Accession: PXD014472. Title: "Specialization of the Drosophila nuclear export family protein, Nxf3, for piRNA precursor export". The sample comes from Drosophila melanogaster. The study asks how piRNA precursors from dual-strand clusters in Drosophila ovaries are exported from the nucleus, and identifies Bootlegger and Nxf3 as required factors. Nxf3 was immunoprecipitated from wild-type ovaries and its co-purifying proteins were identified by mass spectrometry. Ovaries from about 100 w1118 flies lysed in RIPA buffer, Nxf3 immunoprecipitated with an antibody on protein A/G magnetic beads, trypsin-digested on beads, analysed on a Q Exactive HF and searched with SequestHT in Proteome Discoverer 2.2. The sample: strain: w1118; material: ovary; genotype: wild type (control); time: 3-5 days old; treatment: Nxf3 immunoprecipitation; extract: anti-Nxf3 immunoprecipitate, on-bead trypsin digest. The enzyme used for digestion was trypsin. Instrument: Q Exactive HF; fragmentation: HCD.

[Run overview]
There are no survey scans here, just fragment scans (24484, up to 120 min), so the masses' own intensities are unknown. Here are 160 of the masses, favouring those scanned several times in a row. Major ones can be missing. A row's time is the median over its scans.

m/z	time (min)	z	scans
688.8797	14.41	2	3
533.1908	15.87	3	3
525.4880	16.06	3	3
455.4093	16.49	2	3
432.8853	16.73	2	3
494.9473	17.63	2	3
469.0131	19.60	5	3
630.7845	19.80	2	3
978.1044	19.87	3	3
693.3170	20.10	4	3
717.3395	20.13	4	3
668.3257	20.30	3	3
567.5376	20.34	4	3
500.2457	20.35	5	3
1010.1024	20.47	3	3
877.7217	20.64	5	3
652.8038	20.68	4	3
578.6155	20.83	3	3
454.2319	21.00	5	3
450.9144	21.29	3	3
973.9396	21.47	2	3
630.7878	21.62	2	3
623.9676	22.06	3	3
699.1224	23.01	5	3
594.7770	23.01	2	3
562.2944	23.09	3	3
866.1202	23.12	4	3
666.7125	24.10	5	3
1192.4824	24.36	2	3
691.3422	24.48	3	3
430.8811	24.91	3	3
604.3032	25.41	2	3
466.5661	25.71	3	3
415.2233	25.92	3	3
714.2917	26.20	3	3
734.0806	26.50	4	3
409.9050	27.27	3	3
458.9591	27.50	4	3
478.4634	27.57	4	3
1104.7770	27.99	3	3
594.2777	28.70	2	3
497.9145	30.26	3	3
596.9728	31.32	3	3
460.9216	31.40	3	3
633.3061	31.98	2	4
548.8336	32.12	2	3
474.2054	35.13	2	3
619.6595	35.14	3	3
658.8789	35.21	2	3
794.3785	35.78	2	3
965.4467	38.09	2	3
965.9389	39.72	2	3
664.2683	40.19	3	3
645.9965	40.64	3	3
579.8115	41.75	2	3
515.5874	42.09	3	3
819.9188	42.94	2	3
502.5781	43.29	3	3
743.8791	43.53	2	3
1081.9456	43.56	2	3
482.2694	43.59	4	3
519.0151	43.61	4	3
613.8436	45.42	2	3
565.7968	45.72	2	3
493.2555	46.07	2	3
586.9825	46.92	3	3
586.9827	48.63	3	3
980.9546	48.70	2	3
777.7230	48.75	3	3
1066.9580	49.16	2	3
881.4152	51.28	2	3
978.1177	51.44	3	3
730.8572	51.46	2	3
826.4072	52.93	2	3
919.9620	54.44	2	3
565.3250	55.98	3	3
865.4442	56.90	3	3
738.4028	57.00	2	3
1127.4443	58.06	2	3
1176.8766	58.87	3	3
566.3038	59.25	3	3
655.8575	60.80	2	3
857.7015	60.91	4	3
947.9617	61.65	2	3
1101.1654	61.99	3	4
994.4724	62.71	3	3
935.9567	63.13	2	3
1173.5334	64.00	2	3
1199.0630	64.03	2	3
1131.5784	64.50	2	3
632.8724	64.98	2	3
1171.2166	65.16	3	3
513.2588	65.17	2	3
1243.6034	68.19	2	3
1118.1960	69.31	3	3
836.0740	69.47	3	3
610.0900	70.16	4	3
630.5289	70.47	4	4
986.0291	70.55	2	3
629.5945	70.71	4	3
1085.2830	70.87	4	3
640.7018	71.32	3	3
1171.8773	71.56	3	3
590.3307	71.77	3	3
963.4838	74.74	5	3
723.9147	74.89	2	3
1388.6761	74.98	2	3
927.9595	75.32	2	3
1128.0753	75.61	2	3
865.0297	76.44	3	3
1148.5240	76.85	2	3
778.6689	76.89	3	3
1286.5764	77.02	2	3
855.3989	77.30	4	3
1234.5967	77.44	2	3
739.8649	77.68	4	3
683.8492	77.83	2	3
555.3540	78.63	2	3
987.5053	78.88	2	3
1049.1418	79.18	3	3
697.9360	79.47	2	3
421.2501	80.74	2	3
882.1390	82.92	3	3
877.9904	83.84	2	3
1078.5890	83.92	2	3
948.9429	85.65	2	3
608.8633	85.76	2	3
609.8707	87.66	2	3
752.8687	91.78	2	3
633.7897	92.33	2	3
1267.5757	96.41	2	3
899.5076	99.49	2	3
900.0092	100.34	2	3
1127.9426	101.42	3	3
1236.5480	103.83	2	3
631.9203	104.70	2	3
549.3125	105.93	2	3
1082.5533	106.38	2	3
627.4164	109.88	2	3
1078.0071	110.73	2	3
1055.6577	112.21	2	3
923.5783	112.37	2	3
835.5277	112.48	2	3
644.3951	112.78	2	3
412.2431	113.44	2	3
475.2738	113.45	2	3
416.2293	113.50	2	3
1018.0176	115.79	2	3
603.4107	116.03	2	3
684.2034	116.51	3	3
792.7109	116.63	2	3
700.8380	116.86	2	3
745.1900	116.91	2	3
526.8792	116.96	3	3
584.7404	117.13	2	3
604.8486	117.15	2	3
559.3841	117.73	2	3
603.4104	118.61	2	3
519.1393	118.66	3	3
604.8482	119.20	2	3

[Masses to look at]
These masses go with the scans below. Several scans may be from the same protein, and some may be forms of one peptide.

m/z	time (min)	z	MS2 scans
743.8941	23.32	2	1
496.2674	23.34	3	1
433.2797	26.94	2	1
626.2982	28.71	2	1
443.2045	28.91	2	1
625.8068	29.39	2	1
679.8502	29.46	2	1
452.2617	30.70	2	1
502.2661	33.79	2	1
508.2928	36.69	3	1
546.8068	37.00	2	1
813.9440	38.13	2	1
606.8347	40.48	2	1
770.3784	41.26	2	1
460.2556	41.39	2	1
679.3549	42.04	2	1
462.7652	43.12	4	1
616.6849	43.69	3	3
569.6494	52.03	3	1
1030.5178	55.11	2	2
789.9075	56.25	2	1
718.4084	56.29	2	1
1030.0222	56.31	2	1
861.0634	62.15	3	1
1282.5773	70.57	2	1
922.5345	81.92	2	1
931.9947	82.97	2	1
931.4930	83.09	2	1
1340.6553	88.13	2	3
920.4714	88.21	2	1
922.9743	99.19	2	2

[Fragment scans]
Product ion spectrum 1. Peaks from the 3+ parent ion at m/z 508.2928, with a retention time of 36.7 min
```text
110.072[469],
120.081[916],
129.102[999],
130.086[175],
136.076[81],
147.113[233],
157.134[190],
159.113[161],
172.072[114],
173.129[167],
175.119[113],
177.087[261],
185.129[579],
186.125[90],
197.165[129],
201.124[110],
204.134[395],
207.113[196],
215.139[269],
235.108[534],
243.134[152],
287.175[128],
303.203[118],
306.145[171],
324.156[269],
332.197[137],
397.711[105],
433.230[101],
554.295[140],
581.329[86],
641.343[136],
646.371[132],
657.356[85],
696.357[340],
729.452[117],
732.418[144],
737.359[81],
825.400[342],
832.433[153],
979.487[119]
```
Possible sequences:
1. KIGSAEAHAIELVGK [0.99]
Protein: Flotillin-2 (Flo2, O61492)
Ion assignments: 147.113 y1, 204.134 y2, 303.203 y3, 729.452 y7, 641.343 y13 2+, 657.356 b7, 397.711 b8 2+, 433.230 b9 2+, 554.295 b11 2+, 129.102 y1-H2O, 130.086 y1-NH3, 186.125 y2-H2O, 110.072 immonium H

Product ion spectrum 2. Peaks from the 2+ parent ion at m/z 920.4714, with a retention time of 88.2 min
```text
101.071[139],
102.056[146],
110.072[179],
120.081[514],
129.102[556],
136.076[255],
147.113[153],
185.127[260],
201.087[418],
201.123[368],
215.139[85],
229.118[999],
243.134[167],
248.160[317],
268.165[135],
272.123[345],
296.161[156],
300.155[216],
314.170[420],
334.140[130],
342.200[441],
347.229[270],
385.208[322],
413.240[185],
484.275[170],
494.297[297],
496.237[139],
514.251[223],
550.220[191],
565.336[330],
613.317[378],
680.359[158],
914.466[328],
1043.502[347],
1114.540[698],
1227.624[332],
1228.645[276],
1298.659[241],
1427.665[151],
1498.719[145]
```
Possible sequences:
1. VELAEAIAESFDAFVTK [0.99]
Protein: Integrator complex subunit 3 (IntS3, Q7PLS8)
Ion assignments: 147.113 y1, 248.160 y2, 347.229 y3, 494.297 y4, 565.336 y5, 680.359 y6, 914.466 y8, 1043.502 y9, 1114.540 y10, 1227.624 y11, 1298.659 y12, 229.118 b2, 342.200 b3, 413.240 b4, 613.317 b6, 129.102 y1-H2O, 201.123 a2, 185.127 LA internal, 201.087 AE internal, 215.139 EL-CO internal, 243.134 EL internal, 272.123 AEA internal, 296.161 ELA-H2O internal, 314.170 ELA internal, 334.140 FDA internal, 385.208 LAEA internal, 102.056 immonium E, 120.081 immonium F

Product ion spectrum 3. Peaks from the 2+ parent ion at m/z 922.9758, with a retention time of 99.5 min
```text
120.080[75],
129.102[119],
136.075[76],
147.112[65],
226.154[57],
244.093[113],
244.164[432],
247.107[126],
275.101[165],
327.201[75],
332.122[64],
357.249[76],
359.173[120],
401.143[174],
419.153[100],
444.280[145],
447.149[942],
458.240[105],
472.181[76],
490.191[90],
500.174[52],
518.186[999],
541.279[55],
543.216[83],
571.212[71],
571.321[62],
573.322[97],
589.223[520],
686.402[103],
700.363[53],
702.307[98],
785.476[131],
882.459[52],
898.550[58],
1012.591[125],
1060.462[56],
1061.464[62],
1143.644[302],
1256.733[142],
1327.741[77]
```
Possible sequences:
1. (pyro)-QYGDAAIMNIVLESLPK [0.99]
Protein: Flotillin-2 (Flo2, O61492)
Ion assignments: 147.112 y1, 244.164 y2, 357.249 y3, 444.280 y4, 573.322 y5, 686.402 y6, 785.476 y7, 898.550 y8, 1012.591 y9, 1143.644 y10, 1256.733 y11, 275.101 b2, 332.122 b3, 447.149 b4, 518.186 b5, 589.223 b6, 702.307 b7, 1060.462 b10, 129.102 y1-H2O, 226.154 y2-H2O, 500.174 b5-H2O, 571.212 b6-H2O, 247.107 a2, 419.153 a4, 490.191 a5, 244.093 GDA internal, 327.201 NIV internal, 359.173 IMN internal, 458.240 MNIV internal, 136.075 immonium Y, 1061.464 b10 isotope

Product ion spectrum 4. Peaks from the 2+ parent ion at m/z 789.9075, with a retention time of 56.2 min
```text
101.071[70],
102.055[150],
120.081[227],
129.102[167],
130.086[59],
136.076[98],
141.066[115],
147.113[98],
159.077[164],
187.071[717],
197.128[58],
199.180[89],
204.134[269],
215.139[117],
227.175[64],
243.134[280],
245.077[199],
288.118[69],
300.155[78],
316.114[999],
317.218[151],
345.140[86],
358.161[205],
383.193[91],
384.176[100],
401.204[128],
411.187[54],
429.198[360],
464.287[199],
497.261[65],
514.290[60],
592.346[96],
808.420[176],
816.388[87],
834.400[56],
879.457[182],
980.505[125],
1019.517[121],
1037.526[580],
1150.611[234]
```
Possible sequences:
1. ADELLGTASEQFLGK [0.99]
Protein: Flotillin-2 (Flo2, O61492)
Ion assignments: 147.113 y1, 204.134 y2, 317.218 y3, 464.287 y4, 592.346 y5, 808.420 y7, 879.457 y8, 980.505 y9, 1037.526 y10, 1150.611 y11, 187.071 b2, 316.114 b3, 429.198 b4, 129.102 y1-H2O, 130.086 y1-NH3, 1019.517 y10-H2O, 411.187 b4-H2O, 159.077 a2, 288.118 a3, 401.204 a4, 199.180 LL-CO internal, 215.139 EL-CO internal, 227.175 LL internal, 243.134 EL internal, 245.077 DE internal, 345.140 SEQ internal, 358.161 DEL internal, 101.071 immonium Q, 102.055 immonium E, 120.081 immonium F

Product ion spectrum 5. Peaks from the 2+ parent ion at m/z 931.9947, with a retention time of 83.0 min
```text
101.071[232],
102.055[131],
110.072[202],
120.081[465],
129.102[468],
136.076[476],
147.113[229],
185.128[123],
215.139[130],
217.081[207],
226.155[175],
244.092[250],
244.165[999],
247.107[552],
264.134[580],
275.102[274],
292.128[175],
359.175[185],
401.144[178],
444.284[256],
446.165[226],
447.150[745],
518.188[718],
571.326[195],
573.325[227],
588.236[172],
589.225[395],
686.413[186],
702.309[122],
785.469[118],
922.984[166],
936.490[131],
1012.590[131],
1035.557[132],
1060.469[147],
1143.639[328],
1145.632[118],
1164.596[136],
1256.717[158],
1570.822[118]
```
Possible sequences:
1. QYGDAAIMNIVLESLPK with an M+1 precursor [0.99]
Protein: Flotillin-2 (Flo2, O61492)
Ion assignments: 147.113 y1, 244.165 y2, 444.284 y4, 573.325 y5, 686.413 y6, 785.469 y7, 1012.590 y9, 1143.639 y10, 1256.717 y11, 1570.822 y15, 292.128 b2, 129.102 y1-H2O, 226.155 y2-H2O, 275.102 b2-NH3, 446.165 b4-H2O, 447.150 b4-NH3, 518.188 b5-NH3, 588.236 b6-H2O, 589.225 b6-NH3, 702.309 b7-NH3, 1060.469 b10-NH3, 101.071 a1, 264.134 a2, 922.984 parent-NH3 2+, 185.128 AI internal, 217.081 ES internal, 244.092 GDA internal, 359.175 IMN internal, 102.055 immonium E, 136.076 immonium Y

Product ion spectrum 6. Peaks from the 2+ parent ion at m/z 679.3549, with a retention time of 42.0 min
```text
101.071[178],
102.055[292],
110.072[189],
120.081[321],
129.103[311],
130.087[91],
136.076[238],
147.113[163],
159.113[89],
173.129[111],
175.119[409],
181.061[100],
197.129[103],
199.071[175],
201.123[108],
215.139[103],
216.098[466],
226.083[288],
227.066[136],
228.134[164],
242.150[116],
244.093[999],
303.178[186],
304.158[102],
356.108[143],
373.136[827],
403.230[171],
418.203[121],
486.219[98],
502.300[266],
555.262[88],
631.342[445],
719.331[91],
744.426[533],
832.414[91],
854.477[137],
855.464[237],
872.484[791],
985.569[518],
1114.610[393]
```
Possible sequences:
1. NEEIQIEVVER [0.99]
Protein: Flotillin-2 (Flo2, O61492)
Ion assignments: 175.119 y1, 403.230 y3, 502.300 y4, 631.342 y5, 744.426 y6, 872.484 y7, 985.569 y8, 1114.610 y9, 244.093 b2, 373.136 b3, 486.219 b4, 854.477 y7-H2O, 855.464 y7-NH3, 226.083 b2-H2O, 227.066 b2-NH3, 356.108 b3-NH3, 216.098 a2, 242.150 IQ internal, 101.071 immonium Q, 102.055 immonium E

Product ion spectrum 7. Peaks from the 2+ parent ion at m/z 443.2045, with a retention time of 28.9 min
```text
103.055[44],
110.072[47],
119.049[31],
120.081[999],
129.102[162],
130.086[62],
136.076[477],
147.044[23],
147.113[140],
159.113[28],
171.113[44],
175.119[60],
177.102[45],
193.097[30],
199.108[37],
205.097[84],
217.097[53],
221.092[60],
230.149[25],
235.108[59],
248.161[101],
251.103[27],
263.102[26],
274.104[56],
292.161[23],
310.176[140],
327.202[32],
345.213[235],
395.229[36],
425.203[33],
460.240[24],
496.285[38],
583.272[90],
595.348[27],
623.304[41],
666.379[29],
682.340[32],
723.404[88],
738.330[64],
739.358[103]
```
Possible sequences:
1. FDYDPTK [0.99]
Protein: Ribosomal L1 domain-containing protein CG13096 (CG13096, Q9VLK2)
Ion assignments: 147.113 y1, 248.161 y2, 345.213 y3, 460.240 y4, 623.304 y5, 738.330 y6, 263.102 b2, 129.102 y1-H2O, 130.086 y1-NH3, 230.149 y2-H2O, 327.202 y3-H2O, 235.108 a2, 171.113 PT-CO internal, 199.108 PT internal, 120.081 immonium F, 136.076 immonium Y

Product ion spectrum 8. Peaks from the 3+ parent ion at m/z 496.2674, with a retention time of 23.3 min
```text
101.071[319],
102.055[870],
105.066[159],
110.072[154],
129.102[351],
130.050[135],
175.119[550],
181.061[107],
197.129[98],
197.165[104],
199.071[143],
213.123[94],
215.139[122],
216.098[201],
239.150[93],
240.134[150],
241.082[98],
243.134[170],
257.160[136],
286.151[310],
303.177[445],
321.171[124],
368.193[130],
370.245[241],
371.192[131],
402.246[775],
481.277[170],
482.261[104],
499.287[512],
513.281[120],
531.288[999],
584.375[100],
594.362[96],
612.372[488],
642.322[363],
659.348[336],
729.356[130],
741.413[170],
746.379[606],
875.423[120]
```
Possible sequences:
1. KQIEIESQEVQR [0.99]
Protein: Flotillin-2 (Flo2, O61492)
Ion assignments: 175.119 y1, 303.177 y2, 402.246 y3, 531.288 y4, 659.348 y5, 746.379 y6, 875.423 y7, 257.160 b2, 370.245 b3, 499.287 b4, 612.372 b5, 741.413 b6, 286.151 y2-NH3, 513.281 y4-H2O, 642.322 y5-NH3, 321.171 y5-H2O 2+, 729.356 y6-NH3, 239.150 b2-H2O, 240.134 b2-NH3, 481.277 b4-H2O, 482.261 b4-NH3, 594.362 b5-H2O, 584.375 a5, 215.139 IE-CO internal, 216.098 SQ internal, 243.134 IE internal, 371.192 QIE internal, 101.071 immonium Q, 102.055 immonium E

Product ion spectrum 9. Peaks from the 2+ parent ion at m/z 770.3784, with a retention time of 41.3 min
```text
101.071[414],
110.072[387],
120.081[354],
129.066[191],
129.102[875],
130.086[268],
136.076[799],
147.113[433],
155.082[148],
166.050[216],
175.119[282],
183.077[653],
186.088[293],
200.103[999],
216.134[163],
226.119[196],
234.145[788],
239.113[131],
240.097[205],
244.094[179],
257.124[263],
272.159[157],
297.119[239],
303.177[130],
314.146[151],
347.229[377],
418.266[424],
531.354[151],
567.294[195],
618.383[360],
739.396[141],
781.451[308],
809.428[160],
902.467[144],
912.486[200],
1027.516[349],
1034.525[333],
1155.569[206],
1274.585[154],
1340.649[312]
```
Possible sequences:
1. AQGQQDMYSLAISK [0.99]
Protein: Actin-related protein 2/3 complex subunit 3 (Arpc3A, Q9VF28)
Ion assignments: 147.113 y1, 234.145 y2, 347.229 y3, 418.266 y4, 531.354 y5, 618.383 y6, 781.451 y7, 912.486 y8, 1027.516 y9, 1155.569 y10, 1340.649 y12, 200.103 b2, 257.124 b3, 129.102 y1-H2O, 130.086 y1-NH3, 216.134 y2-H2O, 183.077 b2-NH3, 239.113 b3-H2O, 240.097 b3-NH3, 186.088 QG internal, 244.094 QD internal, 272.159 SLA internal, 314.146 QGQ internal, 101.071 immonium Q, 136.076 immonium Y

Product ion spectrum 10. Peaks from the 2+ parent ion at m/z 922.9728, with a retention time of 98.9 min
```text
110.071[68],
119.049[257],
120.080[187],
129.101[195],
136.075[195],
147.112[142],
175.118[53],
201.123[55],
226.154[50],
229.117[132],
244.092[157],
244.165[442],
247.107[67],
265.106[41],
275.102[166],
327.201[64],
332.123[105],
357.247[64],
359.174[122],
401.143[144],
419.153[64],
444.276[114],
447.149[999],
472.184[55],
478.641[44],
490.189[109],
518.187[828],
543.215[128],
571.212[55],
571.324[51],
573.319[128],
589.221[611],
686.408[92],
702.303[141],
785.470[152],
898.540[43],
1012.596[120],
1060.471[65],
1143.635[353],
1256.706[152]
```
Same precursor as scan 3. Shared peaks include that scan's y3, y4, y5, y6, y7, y9, y10 and y11.
Possible sequences:
1. (pyro)-QYGDAAIMNIVLESLPK [0.90]
Protein: Flotillin-2 (Flo2, O61492)
Ion assignments: 147.112 y1, 244.165 y2, 357.247 y3, 444.276 y4, 573.319 y5, 686.408 y6, 785.470 y7, 1012.596 y9, 1143.635 y10, 1256.706 y11, 275.102 b2, 332.123 b3, 447.149 b4, 518.187 b5, 589.221 b6, 702.303 b7, 1060.471 b10, 129.101 y1-H2O, 226.154 y2-H2O, 571.212 b6-H2O, 247.107 a2, 419.153 a4, 490.189 a5, 201.123 SL internal, 244.092 GDA internal, 327.201 NIV internal, 359.174 IMN internal, 136.075 immonium Y

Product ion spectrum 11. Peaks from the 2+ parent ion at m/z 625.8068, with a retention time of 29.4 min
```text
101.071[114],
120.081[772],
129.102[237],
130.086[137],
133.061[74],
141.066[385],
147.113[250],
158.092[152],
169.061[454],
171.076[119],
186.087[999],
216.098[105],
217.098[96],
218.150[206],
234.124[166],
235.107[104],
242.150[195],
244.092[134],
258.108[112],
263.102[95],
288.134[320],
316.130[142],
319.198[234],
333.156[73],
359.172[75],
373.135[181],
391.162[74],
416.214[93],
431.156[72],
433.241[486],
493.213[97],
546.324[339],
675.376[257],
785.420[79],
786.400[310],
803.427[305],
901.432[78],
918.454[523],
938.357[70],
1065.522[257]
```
Possible sequences:
1. ANFDQEINTAK [0.99]
Protein: Flotillin-2 (Flo2, O61492)
Ion assignments: 147.113 y1, 218.150 y2, 319.198 y3, 433.241 y4, 546.324 y5, 803.427 y7, 918.454 y8, 1065.522 y9, 186.087 b2, 333.156 b3, 129.102 y1-H2O, 130.086 y1-NH3, 416.214 y4-NH3, 785.420 y7-H2O, 786.400 y7-NH3, 901.432 y8-NH3, 169.061 b2-NH3, 316.130 b3-NH3, 431.156 b4-NH3, 158.092 a2, 216.098 NT internal, 235.107 FD-CO internal, 244.092 DQ internal, 258.108 QE internal, 263.102 FD internal, 373.135 DQE internal, 391.162 FDQ internal, 101.071 immonium Q, 120.081 immonium F

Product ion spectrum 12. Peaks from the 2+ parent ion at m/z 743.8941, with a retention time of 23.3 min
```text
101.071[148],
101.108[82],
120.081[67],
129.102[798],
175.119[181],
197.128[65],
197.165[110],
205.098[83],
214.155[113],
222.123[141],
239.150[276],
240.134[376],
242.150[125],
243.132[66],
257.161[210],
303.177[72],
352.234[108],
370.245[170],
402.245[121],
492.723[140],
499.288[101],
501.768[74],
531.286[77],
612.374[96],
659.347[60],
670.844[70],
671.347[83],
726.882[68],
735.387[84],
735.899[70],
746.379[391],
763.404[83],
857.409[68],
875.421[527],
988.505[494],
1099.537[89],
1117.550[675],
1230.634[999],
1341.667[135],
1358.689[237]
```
Same neutral mass as scan 8, at another charge and at about the same time. The peaks in common include scan 8's b5, y1, y2, y3, y4, y5, y6 and y7.
Possible sequences:
1. KQIEIESQEVQR [0.99]
Protein: Flotillin-2 (Flo2, O61492)
Ion assignments: 175.119 y1, 303.177 y2, 402.245 y3, 531.286 y4, 659.347 y5, 746.379 y6, 875.421 y7, 988.505 y8, 1117.550 y9, 1230.634 y10, 1358.689 y11, 257.161 b2, 370.245 b3, 499.288 b4, 612.374 b5, 857.409 y7-H2O, 1099.537 y9-H2O, 1341.667 y11-NH3, 670.844 y11-H2O 2+, 239.150 b2-H2O, 240.134 b2-NH3, 352.234 b3-H2O, 101.108 a1, 735.387 parent-NH3 2+, 214.155 QI-CO internal, 242.150 QI internal, 243.132 IE internal, 101.071 immonium Q, 671.347 y11-H2O 2+ isotope

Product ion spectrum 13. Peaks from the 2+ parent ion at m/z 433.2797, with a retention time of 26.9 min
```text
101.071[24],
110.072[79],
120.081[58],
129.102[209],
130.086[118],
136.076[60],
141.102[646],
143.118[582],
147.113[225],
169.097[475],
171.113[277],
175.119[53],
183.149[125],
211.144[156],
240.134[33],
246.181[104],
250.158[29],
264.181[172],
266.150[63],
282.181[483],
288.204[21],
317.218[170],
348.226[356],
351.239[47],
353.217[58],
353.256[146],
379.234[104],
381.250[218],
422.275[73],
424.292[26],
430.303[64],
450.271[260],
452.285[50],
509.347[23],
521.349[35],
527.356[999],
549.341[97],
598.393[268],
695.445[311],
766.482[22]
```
Possible sequences:
1. VAPAPLAVK [0.99]
Protein: Large ribosomal subunit protein eL8 (RpL7A, P46223)
Ion assignments: 147.113 y1, 246.181 y2, 317.218 y3, 430.303 y4, 527.356 y5, 264.181 y5 2+, 598.393 y6, 695.445 y7, 348.226 y7 2+, 766.482 y8, 171.113 b2, 549.341 b6, 129.102 y1-H2O, 130.086 y1-NH3, 250.158 b3-H2O, 143.118 a2, 141.102 AP-CO internal, 169.097 AP internal, 183.149 PL-CO internal, 211.144 PL internal, 240.134 APA internal, 266.150 PAP internal, 282.181 APL internal, 353.217 APLA internal, 379.234 PAPL internal, 381.250 PLAV internal, 450.271 PAPLA internal

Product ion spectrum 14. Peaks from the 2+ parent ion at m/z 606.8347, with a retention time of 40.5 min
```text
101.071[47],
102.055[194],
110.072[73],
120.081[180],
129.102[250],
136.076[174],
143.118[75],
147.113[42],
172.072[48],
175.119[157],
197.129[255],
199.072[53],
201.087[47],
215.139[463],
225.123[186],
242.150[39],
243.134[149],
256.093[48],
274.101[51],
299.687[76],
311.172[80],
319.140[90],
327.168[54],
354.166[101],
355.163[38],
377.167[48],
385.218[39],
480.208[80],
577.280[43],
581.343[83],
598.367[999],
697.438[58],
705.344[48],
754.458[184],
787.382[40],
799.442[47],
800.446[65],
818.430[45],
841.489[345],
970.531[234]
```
Possible sequences:
1. ELESGVPVNLR [0.99]
Protein: Thioredoxin-like protein TXL (Txl, Q7KMR7)
Ion assignments: 175.119 y1, 598.367 y5, 299.687 y5 2+, 697.438 y6, 754.458 y7, 841.489 y8, 970.531 y9, 243.134 b2, 385.218 y3-NH3, 581.343 y5-NH3, 225.123 b2-H2O, 354.166 b3-H2O, 102.055 a1, 215.139 a2, 197.129 VP internal, 256.093 ESG-H2O internal, 274.101 ESG internal, 311.172 PVN internal

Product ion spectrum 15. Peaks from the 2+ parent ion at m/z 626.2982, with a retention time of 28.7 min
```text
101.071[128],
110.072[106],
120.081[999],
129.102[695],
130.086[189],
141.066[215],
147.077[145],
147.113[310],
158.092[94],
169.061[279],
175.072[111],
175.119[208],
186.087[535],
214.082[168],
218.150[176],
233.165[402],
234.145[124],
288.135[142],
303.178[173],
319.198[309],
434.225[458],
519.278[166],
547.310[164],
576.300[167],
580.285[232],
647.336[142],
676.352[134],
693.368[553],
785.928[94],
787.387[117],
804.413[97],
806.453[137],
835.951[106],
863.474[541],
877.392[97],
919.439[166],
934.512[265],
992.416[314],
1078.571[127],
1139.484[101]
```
Relative to scan 11, the neutral mass is about 0.98 Da heavier. The peaks in common include that scan's b2, y1, y2 and y3. Moved by the same mass: scan 11's y4 to 434.225, y5 to 547.310, y7 to 804.413, y8 to 919.439.
Possible sequences:
1. ANFDQEIN(deam)TAK [0.99]
Protein: Flotillin-2 (Flo2, O61492)
Ion assignments: 147.113 y1, 218.150 y2, 319.198 y3, 434.225 y4, 547.310 y5, 676.352 y6, 804.413 y7, 919.439 y8, 186.087 b2, 129.102 y1-H2O, 130.086 y1-NH3, 787.387 y7-NH3, 169.061 b2-NH3, 158.092 a2, 101.071 immonium Q, 120.081 immonium F

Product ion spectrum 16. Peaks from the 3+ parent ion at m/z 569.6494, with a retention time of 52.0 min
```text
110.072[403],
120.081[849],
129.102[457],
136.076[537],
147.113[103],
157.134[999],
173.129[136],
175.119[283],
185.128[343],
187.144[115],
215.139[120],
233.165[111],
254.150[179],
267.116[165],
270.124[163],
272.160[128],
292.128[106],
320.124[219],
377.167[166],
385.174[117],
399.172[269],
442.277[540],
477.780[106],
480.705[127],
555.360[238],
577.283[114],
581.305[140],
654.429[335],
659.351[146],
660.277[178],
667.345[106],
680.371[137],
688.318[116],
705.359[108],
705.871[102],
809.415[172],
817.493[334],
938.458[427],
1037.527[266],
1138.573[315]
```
Possible sequences:
1. AILGTLTVEEVYKDR [0.99]
Protein: Flotillin-2 (Flo2, O61492)
Ion assignments: 175.119 y1, 581.305 y4, 680.371 y5, 809.415 y6, 938.458 y7, 1037.527 y8, 1138.573 y9, 185.128 b2, 157.134 a2, 254.150 LGT-H2O internal, 272.160 LGT internal, 136.076 immonium Y

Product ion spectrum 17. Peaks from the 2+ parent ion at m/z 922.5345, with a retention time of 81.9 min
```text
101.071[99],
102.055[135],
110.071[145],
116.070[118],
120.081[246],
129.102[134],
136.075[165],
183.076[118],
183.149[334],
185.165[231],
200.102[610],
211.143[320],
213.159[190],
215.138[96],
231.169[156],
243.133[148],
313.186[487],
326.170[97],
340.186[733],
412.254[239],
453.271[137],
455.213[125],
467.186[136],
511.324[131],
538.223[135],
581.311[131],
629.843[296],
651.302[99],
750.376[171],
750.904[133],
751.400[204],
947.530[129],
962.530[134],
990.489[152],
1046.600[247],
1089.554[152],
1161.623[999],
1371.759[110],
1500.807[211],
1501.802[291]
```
Possible sequences:
1. AQLVVIAHDVDPLELVL [0.99]
Protein: Large ribosomal subunit protein eL8 (RpL7A, P46223)
Ion assignments: 231.169 y2, 200.102 b2, 313.186 b3, 412.254 b4, 511.324 b5, 947.530 b9, 1046.600 b10, 1161.623 b11, 581.311 b11 2+, 629.843 b12 2+, 1371.759 b13, 1500.807 b14, 750.904 b14 2+, 213.159 y2-H2O, 183.076 b2-NH3, 183.149 PL-CO internal, 211.143 PL internal, 215.138 LE-CO internal, 243.133 LE internal, 326.170 DPL internal, 340.186 PLE internal, 453.271 PLEL internal, 455.213 DPLE internal, 467.186 HDVD internal, 101.071 immonium Q, 102.055 immonium E, 110.071 immonium H, 751.400 b14 2+ isotope, 1501.802 b14 isotope

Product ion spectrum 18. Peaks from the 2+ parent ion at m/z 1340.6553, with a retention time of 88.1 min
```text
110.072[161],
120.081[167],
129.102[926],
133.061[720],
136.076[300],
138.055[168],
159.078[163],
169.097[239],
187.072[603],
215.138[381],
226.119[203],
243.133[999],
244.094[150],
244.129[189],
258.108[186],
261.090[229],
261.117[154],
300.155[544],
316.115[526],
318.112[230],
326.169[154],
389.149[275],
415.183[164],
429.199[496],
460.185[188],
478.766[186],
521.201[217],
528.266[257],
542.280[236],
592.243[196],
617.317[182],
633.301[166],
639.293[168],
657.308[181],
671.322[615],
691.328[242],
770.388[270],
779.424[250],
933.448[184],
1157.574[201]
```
Possible sequences: not identified

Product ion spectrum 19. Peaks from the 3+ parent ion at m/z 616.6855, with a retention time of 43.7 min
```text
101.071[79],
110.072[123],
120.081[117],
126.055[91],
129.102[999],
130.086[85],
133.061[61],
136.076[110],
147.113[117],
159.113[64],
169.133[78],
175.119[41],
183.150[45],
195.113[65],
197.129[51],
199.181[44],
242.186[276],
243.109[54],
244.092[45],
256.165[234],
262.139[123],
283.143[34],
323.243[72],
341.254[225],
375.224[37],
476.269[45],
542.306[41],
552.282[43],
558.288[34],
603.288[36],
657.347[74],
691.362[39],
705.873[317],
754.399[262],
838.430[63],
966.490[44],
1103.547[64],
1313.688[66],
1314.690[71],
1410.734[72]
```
Possible sequences:
1. LKVPPPIHQFSQTLDK [0.99]
Protein: Large ribosomal subunit protein eL8 (RpL7A, P46223)
Ion assignments: 147.113 y1, 262.139 y2, 375.224 y3, 476.269 y4, 691.362 y6, 838.430 y7, 966.490 y8, 1103.547 y9, 552.282 y9 2+, 1313.688 y11, 657.347 y11 2+, 1410.734 y12, 705.873 y12 2+, 754.399 y13 2+, 242.186 b2, 341.254 b3, 129.102 y1-H2O, 130.086 y1-NH3, 323.243 b3-H2O, 169.133 VP-CO internal, 195.113 PP internal, 197.129 VP internal, 542.306 PPPIH internal, 101.071 immonium Q, 110.072 immonium H, 120.081 immonium F, 1314.690 y11 isotope

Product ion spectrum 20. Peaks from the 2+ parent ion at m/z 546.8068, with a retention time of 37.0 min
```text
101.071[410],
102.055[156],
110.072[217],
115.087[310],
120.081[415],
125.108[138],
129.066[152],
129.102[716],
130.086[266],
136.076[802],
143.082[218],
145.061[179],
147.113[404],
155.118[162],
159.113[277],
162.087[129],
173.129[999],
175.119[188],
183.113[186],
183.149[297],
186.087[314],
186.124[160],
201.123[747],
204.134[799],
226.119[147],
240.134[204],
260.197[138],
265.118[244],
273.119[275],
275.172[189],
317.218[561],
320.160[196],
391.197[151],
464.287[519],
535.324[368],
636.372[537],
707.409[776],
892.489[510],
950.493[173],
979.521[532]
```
Possible sequences:
1. LSGQATAFLGK [0.99]
Protein: Ribosomal L1 domain-containing protein CG13096 (CG13096, Q9VLK2)
Ion assignments: 147.113 y1, 204.134 y2, 317.218 y3, 464.287 y4, 535.324 y5, 636.372 y6, 707.409 y7, 892.489 y9, 979.521 y10, 201.123 b2, 129.102 y1-H2O, 130.086 y1-NH3, 186.124 y2-H2O, 183.113 b2-H2O, 240.134 b3-H2O, 173.129 a2, 145.061 SG internal, 186.087 GQ internal, 273.119 SGQ internal, 320.160 TAF internal, 391.197 ATAF internal, 101.071 immonium Q, 120.081 immonium F

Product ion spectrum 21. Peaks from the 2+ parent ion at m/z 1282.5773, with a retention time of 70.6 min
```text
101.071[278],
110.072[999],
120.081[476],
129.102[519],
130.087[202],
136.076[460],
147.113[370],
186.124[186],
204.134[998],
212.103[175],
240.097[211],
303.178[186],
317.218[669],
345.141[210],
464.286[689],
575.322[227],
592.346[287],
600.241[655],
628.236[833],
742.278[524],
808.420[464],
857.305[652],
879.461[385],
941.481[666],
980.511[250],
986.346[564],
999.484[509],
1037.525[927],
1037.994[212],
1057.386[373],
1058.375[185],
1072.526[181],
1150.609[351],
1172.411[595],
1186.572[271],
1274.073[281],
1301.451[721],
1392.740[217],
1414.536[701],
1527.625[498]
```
Compared with scan 4, this peptide measures about 985.34 Da heavier. Shared peaks include scan 4's y3, y4, y5, y7, y8, y9, y10 and y11. Shifted by that mass: scan 4's b2 to 1172.411 (b10 here), b3 to 1301.451 (b11 here), b4 to 1414.536 (b12 here).
Possible sequences:
1. (pyro)-QTDYHNDEADELLGTASEQFLGK [0.99]
Protein: Flotillin-2 (Flo2, O61492)
Ion assignments: 147.113 y1, 204.134 y2, 317.218 y3, 464.286 y4, 592.346 y5, 808.420 y7, 879.461 y8, 980.511 y9, 1037.525 y10, 1150.609 y11, 1392.740 y13, 628.236 b5, 742.278 b6, 857.305 b7, 986.346 b8, 1057.386 b9, 1172.411 b10, 1301.451 b11, 1414.536 b12, 1527.625 b13, 129.102 y1-H2O, 130.087 y1-NH3, 186.124 y2-H2O, 575.322 y5-NH3, 600.241 a5, 345.141 SEQ internal, 101.071 immonium Q, 110.072 immonium H, 120.081 immonium F, 136.076 immonium Y

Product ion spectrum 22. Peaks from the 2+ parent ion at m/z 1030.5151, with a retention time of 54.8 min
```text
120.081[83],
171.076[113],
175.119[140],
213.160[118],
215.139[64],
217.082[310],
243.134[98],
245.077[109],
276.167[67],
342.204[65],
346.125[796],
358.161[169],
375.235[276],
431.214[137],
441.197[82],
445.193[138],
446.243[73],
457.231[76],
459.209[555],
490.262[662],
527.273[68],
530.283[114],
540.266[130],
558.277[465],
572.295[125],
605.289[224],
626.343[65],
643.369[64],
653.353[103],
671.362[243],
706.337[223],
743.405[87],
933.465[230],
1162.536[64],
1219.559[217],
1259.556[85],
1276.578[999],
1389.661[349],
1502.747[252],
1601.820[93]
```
Possible sequences:
1. TDEIVLIGGNDNITN(deam)DVTR [0.99]
Protein: Flotillin-2 (Flo2, O61492)
Ion assignments: 175.119 y1, 276.167 y2, 375.235 y3, 490.262 y4, 605.289 y5, 706.337 y6, 933.465 y8, 1162.536 y10, 1219.559 y11, 1276.578 y12, 1389.661 y13, 1502.747 y14, 1601.820 y15, 217.082 b2, 346.125 b3, 459.209 b4, 558.277 b5, 671.362 b6, 1259.556 y12-NH3, 441.197 b4-H2O, 540.266 b5-H2O, 653.353 b6-H2O, 431.214 a4, 530.283 a5, 643.369 a6, 213.160 IV internal, 215.139 IT internal, 243.134 EI internal, 245.077 DE internal, 342.204 EIV internal, 358.161 DEI internal, 445.193 ITN(deam)D internal, 457.231 DEIV internal

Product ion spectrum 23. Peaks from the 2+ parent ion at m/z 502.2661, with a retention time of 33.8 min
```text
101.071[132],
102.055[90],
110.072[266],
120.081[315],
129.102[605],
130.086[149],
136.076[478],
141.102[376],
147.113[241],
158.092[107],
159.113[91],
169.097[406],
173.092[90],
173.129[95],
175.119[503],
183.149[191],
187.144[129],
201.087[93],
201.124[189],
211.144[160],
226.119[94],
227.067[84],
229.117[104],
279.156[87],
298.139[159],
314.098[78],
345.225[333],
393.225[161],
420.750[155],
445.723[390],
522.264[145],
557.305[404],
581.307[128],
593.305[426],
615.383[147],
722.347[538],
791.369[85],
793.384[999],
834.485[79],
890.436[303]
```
Possible sequences:
1. LPAEAEAFR [0.99]
Protein: Flotillin-2 (Flo2, O61492)
Ion assignments: 175.119 y1, 393.225 y3, 522.264 y4, 593.305 y5, 722.347 y6, 793.384 y7, 890.436 y8, 445.723 y8 2+, 211.144 b2, 158.092 y1-NH3, 183.149 a2, 141.102 PA-CO internal, 169.097 PA internal, 173.092 AE-CO internal, 201.087 AE internal, 298.139 PAE internal, 102.055 immonium E, 120.081 immonium F

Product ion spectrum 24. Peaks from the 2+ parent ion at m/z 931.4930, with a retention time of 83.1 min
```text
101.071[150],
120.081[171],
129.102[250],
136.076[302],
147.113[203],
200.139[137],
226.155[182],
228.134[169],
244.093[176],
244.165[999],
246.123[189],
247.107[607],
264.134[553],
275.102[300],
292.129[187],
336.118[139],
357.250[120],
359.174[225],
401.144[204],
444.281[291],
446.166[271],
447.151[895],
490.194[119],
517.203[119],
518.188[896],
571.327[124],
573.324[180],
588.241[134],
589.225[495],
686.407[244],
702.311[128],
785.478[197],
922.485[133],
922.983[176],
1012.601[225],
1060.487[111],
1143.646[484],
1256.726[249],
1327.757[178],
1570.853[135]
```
Compared with scan 3, the neutral mass is about 17.03 Da heavier. Recurring here: scan 3's y3, y4, y5, y6, y7, y9, y10 and y11. Moved by the same mass: scan 3's b2 to 292.129.
Possible sequences:
1. QYGDAAIMNIVLESLPK [0.99]
Protein: Flotillin-2 (Flo2, O61492)
Ion assignments: 147.113 y1, 244.165 y2, 357.250 y3, 444.281 y4, 573.324 y5, 686.407 y6, 785.478 y7, 1012.601 y9, 1143.646 y10, 1256.726 y11, 1327.757 y12, 1570.853 y15, 292.129 b2, 129.102 y1-H2O, 226.155 y2-H2O, 275.102 b2-NH3, 446.166 b4-H2O, 447.151 b4-NH3, 517.203 b5-H2O, 518.188 b5-NH3, 588.241 b6-H2O, 589.225 b6-NH3, 702.311 b7-NH3, 101.071 a1, 264.134 a2, 922.485 parent-H2O 2+, 922.983 parent-NH3 2+, 200.139 NI-CO internal, 228.134 NI internal, 244.093 GDA internal, 336.118 YGD internal, 359.174 IMN internal, 136.076 immonium Y

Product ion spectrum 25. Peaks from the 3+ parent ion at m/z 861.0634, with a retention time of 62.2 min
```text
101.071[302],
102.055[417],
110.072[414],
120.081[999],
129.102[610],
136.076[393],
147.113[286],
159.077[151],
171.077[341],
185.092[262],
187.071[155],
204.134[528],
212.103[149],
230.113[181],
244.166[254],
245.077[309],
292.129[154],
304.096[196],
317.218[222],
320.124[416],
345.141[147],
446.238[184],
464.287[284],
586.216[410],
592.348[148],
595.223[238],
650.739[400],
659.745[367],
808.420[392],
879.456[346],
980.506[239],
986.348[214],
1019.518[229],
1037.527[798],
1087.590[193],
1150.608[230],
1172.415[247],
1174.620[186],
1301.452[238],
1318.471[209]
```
Against scan 21, this peptide measures about 17.03 Da heavier. The peaks in common include that scan's y3, y4, y5, y7, y8, y9, y10 and y11. Moved by the same mass: scan 21's b11 to 1318.471.
Possible sequences:
1. QTDYHNDEADELLGTASEQFLGK [0.99]
Protein: Flotillin-2 (Flo2, O61492)
Ion assignments: 147.113 y1, 204.134 y2, 317.218 y3, 464.287 y4, 592.348 y5, 808.420 y7, 879.456 y8, 980.506 y9, 1037.527 y10, 1150.608 y11, 230.113 b2, 345.141 b3, 595.223 b10 2+, 1318.471 b11, 659.745 b11 2+, 129.102 y1-H2O, 1019.518 y10-H2O, 212.103 b2-H2O, 986.348 b8-NH3, 1172.415 b10-NH3, 586.216 b10-H2O 2+, 1301.452 b11-NH3, 650.739 b11-H2O 2+, 101.071 a1, 159.077 GT internal, 187.071 AD internal, 245.077 DE internal, 446.238 QFLG internal, 102.055 immonium E, 110.072 immonium H, 120.081 immonium F, 136.076 immonium Y

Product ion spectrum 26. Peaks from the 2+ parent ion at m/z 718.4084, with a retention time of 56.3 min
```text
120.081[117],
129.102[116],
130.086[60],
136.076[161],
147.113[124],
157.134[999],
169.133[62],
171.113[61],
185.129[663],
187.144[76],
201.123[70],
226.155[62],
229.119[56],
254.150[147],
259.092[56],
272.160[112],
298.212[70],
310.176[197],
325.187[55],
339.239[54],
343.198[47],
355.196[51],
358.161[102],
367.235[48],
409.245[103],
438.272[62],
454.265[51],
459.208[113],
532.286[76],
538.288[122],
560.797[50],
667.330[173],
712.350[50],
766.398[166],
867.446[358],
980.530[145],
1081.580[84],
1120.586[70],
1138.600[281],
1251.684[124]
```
Compared with scan 16, the neutral mass is about 271.12 Da lighter. Recurring here: scan 16's b2. Moved by the same mass: that scan's y4 to 310.176 (y2 here), y5 to 409.245 (y3 here), y6 to 538.288 (y4 here), y7 to 667.330 (y5 here), y8 to 766.398 (y6 here).
Possible sequences:
1. AILGTLTVEEVYK [0.99]
Protein: Flotillin-2 (Flo2, O61492)
Ion assignments: 147.113 y1, 310.176 y2, 409.245 y3, 538.288 y4, 667.330 y5, 766.398 y6, 867.446 y7, 980.530 y8, 1081.580 y9, 1138.600 y10, 1251.684 y11, 185.129 b2, 298.212 b3, 129.102 y1-H2O, 130.086 y1-NH3, 532.286 y9-H2O 2+, 1120.586 y10-H2O, 560.797 y10-H2O 2+, 438.272 b5-H2O, 157.134 a2, 171.113 LG internal, 201.123 TV internal, 229.119 VE internal, 254.150 LGT-H2O internal, 259.092 EE internal, 272.160 LGT internal, 358.161 VEE internal, 459.208 TVEE internal, 136.076 immonium Y

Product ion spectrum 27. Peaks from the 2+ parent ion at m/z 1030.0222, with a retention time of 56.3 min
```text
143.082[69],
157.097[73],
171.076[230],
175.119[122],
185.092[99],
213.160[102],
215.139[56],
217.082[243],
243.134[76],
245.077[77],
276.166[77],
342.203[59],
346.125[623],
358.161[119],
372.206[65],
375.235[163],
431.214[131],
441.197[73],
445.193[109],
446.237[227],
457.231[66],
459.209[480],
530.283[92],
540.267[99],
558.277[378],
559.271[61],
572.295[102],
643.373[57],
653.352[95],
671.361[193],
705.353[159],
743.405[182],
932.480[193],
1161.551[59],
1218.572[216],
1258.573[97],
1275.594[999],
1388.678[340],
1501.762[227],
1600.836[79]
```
Compared with scan 22, this peptide measures about 0.99 Da lighter. Shared peaks include scan 22's b2, b3, b4, b5, b6, y1, y2 and y3. Moved by the same mass: that scan's y6 to 705.353, y8 to 932.480, y10 to 1161.551, y11 to 1218.572, y12 to 1275.594.
Possible sequences:
1. TDEIVLIGGNDNITNDVTR [0.99]
Protein: Flotillin-2 (Flo2, O61492)
Ion assignments: 175.119 y1, 276.166 y2, 375.235 y3, 705.353 y6, 932.480 y8, 1161.551 y10, 1218.572 y11, 1275.594 y12, 1388.678 y13, 1501.762 y14, 1600.836 y15, 217.082 b2, 346.125 b3, 459.209 b4, 558.277 b5, 671.361 b6, 1258.573 y12-NH3, 441.197 b4-H2O, 540.267 b5-H2O, 653.352 b6-H2O, 431.214 a4, 530.283 a5, 213.160 IV internal, 215.139 IT internal, 243.134 EI internal, 245.077 DE internal, 342.203 EIV internal, 358.161 DEI internal, 457.231 DEIV internal

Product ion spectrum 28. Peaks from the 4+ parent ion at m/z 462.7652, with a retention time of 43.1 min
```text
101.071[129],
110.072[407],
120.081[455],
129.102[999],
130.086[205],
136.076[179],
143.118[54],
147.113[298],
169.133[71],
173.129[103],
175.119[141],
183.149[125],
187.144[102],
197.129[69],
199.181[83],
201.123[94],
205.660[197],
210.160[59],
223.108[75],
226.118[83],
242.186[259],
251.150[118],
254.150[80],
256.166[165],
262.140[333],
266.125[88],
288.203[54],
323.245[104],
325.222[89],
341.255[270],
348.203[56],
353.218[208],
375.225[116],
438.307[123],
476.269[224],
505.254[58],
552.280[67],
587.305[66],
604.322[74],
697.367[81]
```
The same neutral mass as scan 19, in a different charge state. Shared peaks include scan 19's b2, b3, y1, y2, y3, y4 and y9 2+.
Possible sequences:
1. LKVPPPIHQFSQTLDK [0.99]
Protein: Large ribosomal subunit protein eL8 (RpL7A, P46223)
Ion assignments: 147.113 y1, 262.140 y2, 375.225 y3, 476.269 y4, 552.280 y9 2+, 242.186 b2, 341.255 b3, 438.307 b4, 129.102 y1-H2O, 130.086 y1-NH3, 587.305 y5-NH3, 323.245 b3-H2O, 169.133 VP-CO internal, 197.129 VP internal, 251.150 IH internal, 266.125 HQ internal, 325.222 KVP internal, 348.203 PIH internal, 101.071 immonium Q, 110.072 immonium H, 120.081 immonium F

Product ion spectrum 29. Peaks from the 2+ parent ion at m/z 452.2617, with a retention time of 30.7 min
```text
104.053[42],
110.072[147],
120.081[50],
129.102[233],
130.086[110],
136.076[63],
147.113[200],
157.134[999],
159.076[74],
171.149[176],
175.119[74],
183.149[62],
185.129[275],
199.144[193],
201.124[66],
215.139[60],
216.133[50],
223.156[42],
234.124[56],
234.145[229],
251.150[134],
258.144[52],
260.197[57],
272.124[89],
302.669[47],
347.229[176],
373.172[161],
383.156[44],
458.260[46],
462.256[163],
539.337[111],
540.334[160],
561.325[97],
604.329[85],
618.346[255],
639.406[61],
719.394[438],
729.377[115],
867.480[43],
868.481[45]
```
Possible sequences:
1. ALTGVDLSK [0.99]
Protein: Flotillin-2 (Flo2, O61492)
Ion assignments: 147.113 y1, 234.145 y2, 347.229 y3, 462.256 y4, 561.325 y5, 618.346 y6, 719.394 y7, 185.129 b2, 129.102 y1-H2O, 130.086 y1-NH3, 216.133 y2-H2O, 157.134 a2, 159.076 TG internal, 201.124 LS internal, 215.139 LT internal, 258.144 TGV internal, 272.124 GVD internal, 373.172 TGVD internal

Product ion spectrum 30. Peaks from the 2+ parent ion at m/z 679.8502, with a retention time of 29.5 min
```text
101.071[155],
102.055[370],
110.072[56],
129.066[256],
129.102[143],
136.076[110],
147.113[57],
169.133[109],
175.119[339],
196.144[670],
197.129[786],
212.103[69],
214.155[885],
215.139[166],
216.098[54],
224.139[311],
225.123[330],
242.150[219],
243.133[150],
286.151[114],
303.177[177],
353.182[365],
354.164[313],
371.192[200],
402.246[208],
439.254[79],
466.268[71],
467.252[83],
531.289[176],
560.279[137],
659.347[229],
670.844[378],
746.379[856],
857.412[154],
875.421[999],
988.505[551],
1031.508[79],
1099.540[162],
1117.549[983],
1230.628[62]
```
Relative to scan 12, the neutral mass is about 128.09 Da lighter. Recurring here: scan 12's y3, y4, y5, y6, y7, y8, y9 and y10. Moved by the same mass: scan 12's b3 to 242.150 (b2 here), b4 to 371.192 (b3 here).
Possible sequences:
1. QIEIESQEVQR [0.99]
Protein: Flotillin-2 (Flo2, O61492)
Ion assignments: 175.119 y1, 303.177 y2, 402.246 y3, 531.289 y4, 659.347 y5, 746.379 y6, 875.421 y7, 988.505 y8, 1117.549 y9, 1230.628 y10, 242.150 b2, 371.192 b3, 286.151 y2-NH3, 857.412 y7-H2O, 1099.540 y9-H2O, 224.139 b2-H2O, 225.123 b2-NH3, 353.182 b3-H2O, 354.164 b3-NH3, 466.268 b4-H2O, 467.252 b4-NH3, 101.071 a1, 214.155 a2, 670.844 parent-H2O 2+, 215.139 IE-CO internal, 216.098 SQ internal, 243.133 IE internal, 102.055 immonium E

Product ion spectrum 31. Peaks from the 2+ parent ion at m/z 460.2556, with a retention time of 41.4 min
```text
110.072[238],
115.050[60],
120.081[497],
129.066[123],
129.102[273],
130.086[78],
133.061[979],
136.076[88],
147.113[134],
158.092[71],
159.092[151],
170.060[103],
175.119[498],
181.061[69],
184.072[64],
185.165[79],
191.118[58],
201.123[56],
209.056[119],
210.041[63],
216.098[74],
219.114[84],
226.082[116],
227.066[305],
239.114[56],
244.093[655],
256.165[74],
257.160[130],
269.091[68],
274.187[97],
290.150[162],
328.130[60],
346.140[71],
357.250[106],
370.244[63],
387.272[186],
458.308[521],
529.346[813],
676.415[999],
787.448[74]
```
Possible sequences:
1. DQFAALVR [0.99]
Protein: Flotillin-2 (Flo2, O61492)
Ion assignments: 175.119 y1, 274.187 y2, 387.272 y3, 458.308 y4, 529.346 y5, 676.415 y6, 244.093 b2, 158.092 y1-NH3, 257.160 y2-NH3, 370.244 y3-NH3, 787.448 y7-NH3, 226.082 b2-H2O, 227.066 b2-NH3, 216.098 a2, 191.118 FA-CO internal, 219.114 FA internal, 256.165 AAL internal, 290.150 FAA internal, 120.081 immonium F

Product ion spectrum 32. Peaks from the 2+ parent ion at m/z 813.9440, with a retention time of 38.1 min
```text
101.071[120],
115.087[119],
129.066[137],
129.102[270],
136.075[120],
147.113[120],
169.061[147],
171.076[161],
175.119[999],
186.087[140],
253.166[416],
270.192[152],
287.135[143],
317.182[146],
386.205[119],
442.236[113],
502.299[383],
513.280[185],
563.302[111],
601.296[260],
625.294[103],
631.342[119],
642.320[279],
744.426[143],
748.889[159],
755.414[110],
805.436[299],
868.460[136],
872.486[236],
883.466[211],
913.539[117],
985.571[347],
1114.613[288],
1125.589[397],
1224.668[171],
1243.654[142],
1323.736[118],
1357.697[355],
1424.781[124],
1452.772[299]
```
Relative to scan 6, this peptide measures about 269.18 Da heavier. Shared peaks include scan 6's y1, y4, y5, y6, y7, y8 and y9. Moved by the same mass: that scan's b2 to 513.280 (b4 here), b3 to 642.320 (b5 here), b4 to 755.414 (b6 here).
Possible sequences:
1. IRNEEIQIEVVER [0.99]
Protein: Flotillin-2 (Flo2, O61492)
Ion assignments: 175.119 y1, 502.299 y4, 631.342 y5, 744.426 y6, 872.486 y7, 985.571 y8, 1114.613 y9, 1243.654 y10, 1357.697 y11, 270.192 b2, 513.280 b4, 642.320 b5, 755.414 b6, 883.466 b7, 442.236 b7 2+, 1125.589 b9, 563.302 b9 2+, 1224.668 b10, 1323.736 b11, 1452.772 b12, 287.135 y2-NH3, 386.205 y3-NH3, 748.889 y12-NH3 2+, 253.166 b2-NH3, 625.294 b5-NH3, 1424.781 a12, 805.436 parent-NH3 2+, 101.071 immonium Q

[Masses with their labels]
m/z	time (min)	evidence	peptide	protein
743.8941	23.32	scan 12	KQIEIESQEVQR	Flo2
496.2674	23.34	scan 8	KQIEIESQEVQR	Flo2
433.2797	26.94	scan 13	VAPAPLAVK	RpL7A
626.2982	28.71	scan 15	ANFDQEIN(deam)TAK	Flo2
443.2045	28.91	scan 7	FDYDPTK	CG13096
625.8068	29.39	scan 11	ANFDQEINTAK	Flo2
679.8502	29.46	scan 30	QIEIESQEVQR	Flo2
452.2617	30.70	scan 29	ALTGVDLSK	Flo2
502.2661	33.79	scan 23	LPAEAEAFR	Flo2
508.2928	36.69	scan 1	KIGSAEAHAIELVGK	Flo2
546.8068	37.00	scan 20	LSGQATAFLGK	CG13096
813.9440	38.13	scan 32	IRNEEIQIEVVER	Flo2
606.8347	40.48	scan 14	ELESGVPVNLR	Txl
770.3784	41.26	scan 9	AQGQQDMYSLAISK	Arpc3A
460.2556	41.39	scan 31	DQFAALVR	Flo2
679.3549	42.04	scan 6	NEEIQIEVVER	Flo2
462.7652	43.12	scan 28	LKVPPPIHQFSQTLDK	RpL7A
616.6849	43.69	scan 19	LKVPPPIHQFSQTLDK	RpL7A
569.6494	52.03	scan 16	AILGTLTVEEVYKDR	Flo2
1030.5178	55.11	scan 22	TDEIVLIGGNDNITN(deam)DVTR	Flo2
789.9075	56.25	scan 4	ADELLGTASEQFLGK	Flo2
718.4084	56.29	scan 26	AILGTLTVEEVYK	Flo2
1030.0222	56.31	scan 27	TDEIVLIGGNDNITNDVTR	Flo2
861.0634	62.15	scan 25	QTDYHNDEADELLGTASEQFLGK	Flo2
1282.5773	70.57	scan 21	(pyro)-QTDYHNDEADELLGTASEQFLGK	Flo2
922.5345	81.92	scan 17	AQLVVIAHDVDPLELVL	RpL7A
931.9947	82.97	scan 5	QYGDAAIMNIVLESLPK with an M+1 precursor	Flo2
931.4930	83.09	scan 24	QYGDAAIMNIVLESLPK	Flo2
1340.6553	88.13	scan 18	unknown	-
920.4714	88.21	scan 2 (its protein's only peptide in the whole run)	VELAEAIAESFDAFVTK	IntS3 (rests on one peptide)
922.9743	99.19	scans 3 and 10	(pyro)-QYGDAAIMNIVLESLPK	Flo2

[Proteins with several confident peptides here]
- Scans 1, 3, 4, 5, 6, 8, 10, 11, 12, 15, 16, 21, 22, 23, 24, 25, 26, 27, 29, 30, 31 and 32: 15 peptides of Flotillin-2 (Flo2, O61492). These scans cover residues 85-107, 126-148, 237-247, 265-277, 279-290, 301-309, 334-348, 363-379, 391-409 and 420-428 of its 438 residues.
- Scans 7 and 20: 2 peptides of Ribosomal L1 domain-containing protein CG13096 (CG13096, Q9VLK2). These scans cover residues 348-354 and 404-414 of its 681 residues.
- Scans 13, 17, 19 and 28: 3 peptides of Large ribosomal subunit protein eL8 (RpL7A, P46223). These scans cover residues 17-25, 79-94 and 157-173 of its 271 residues.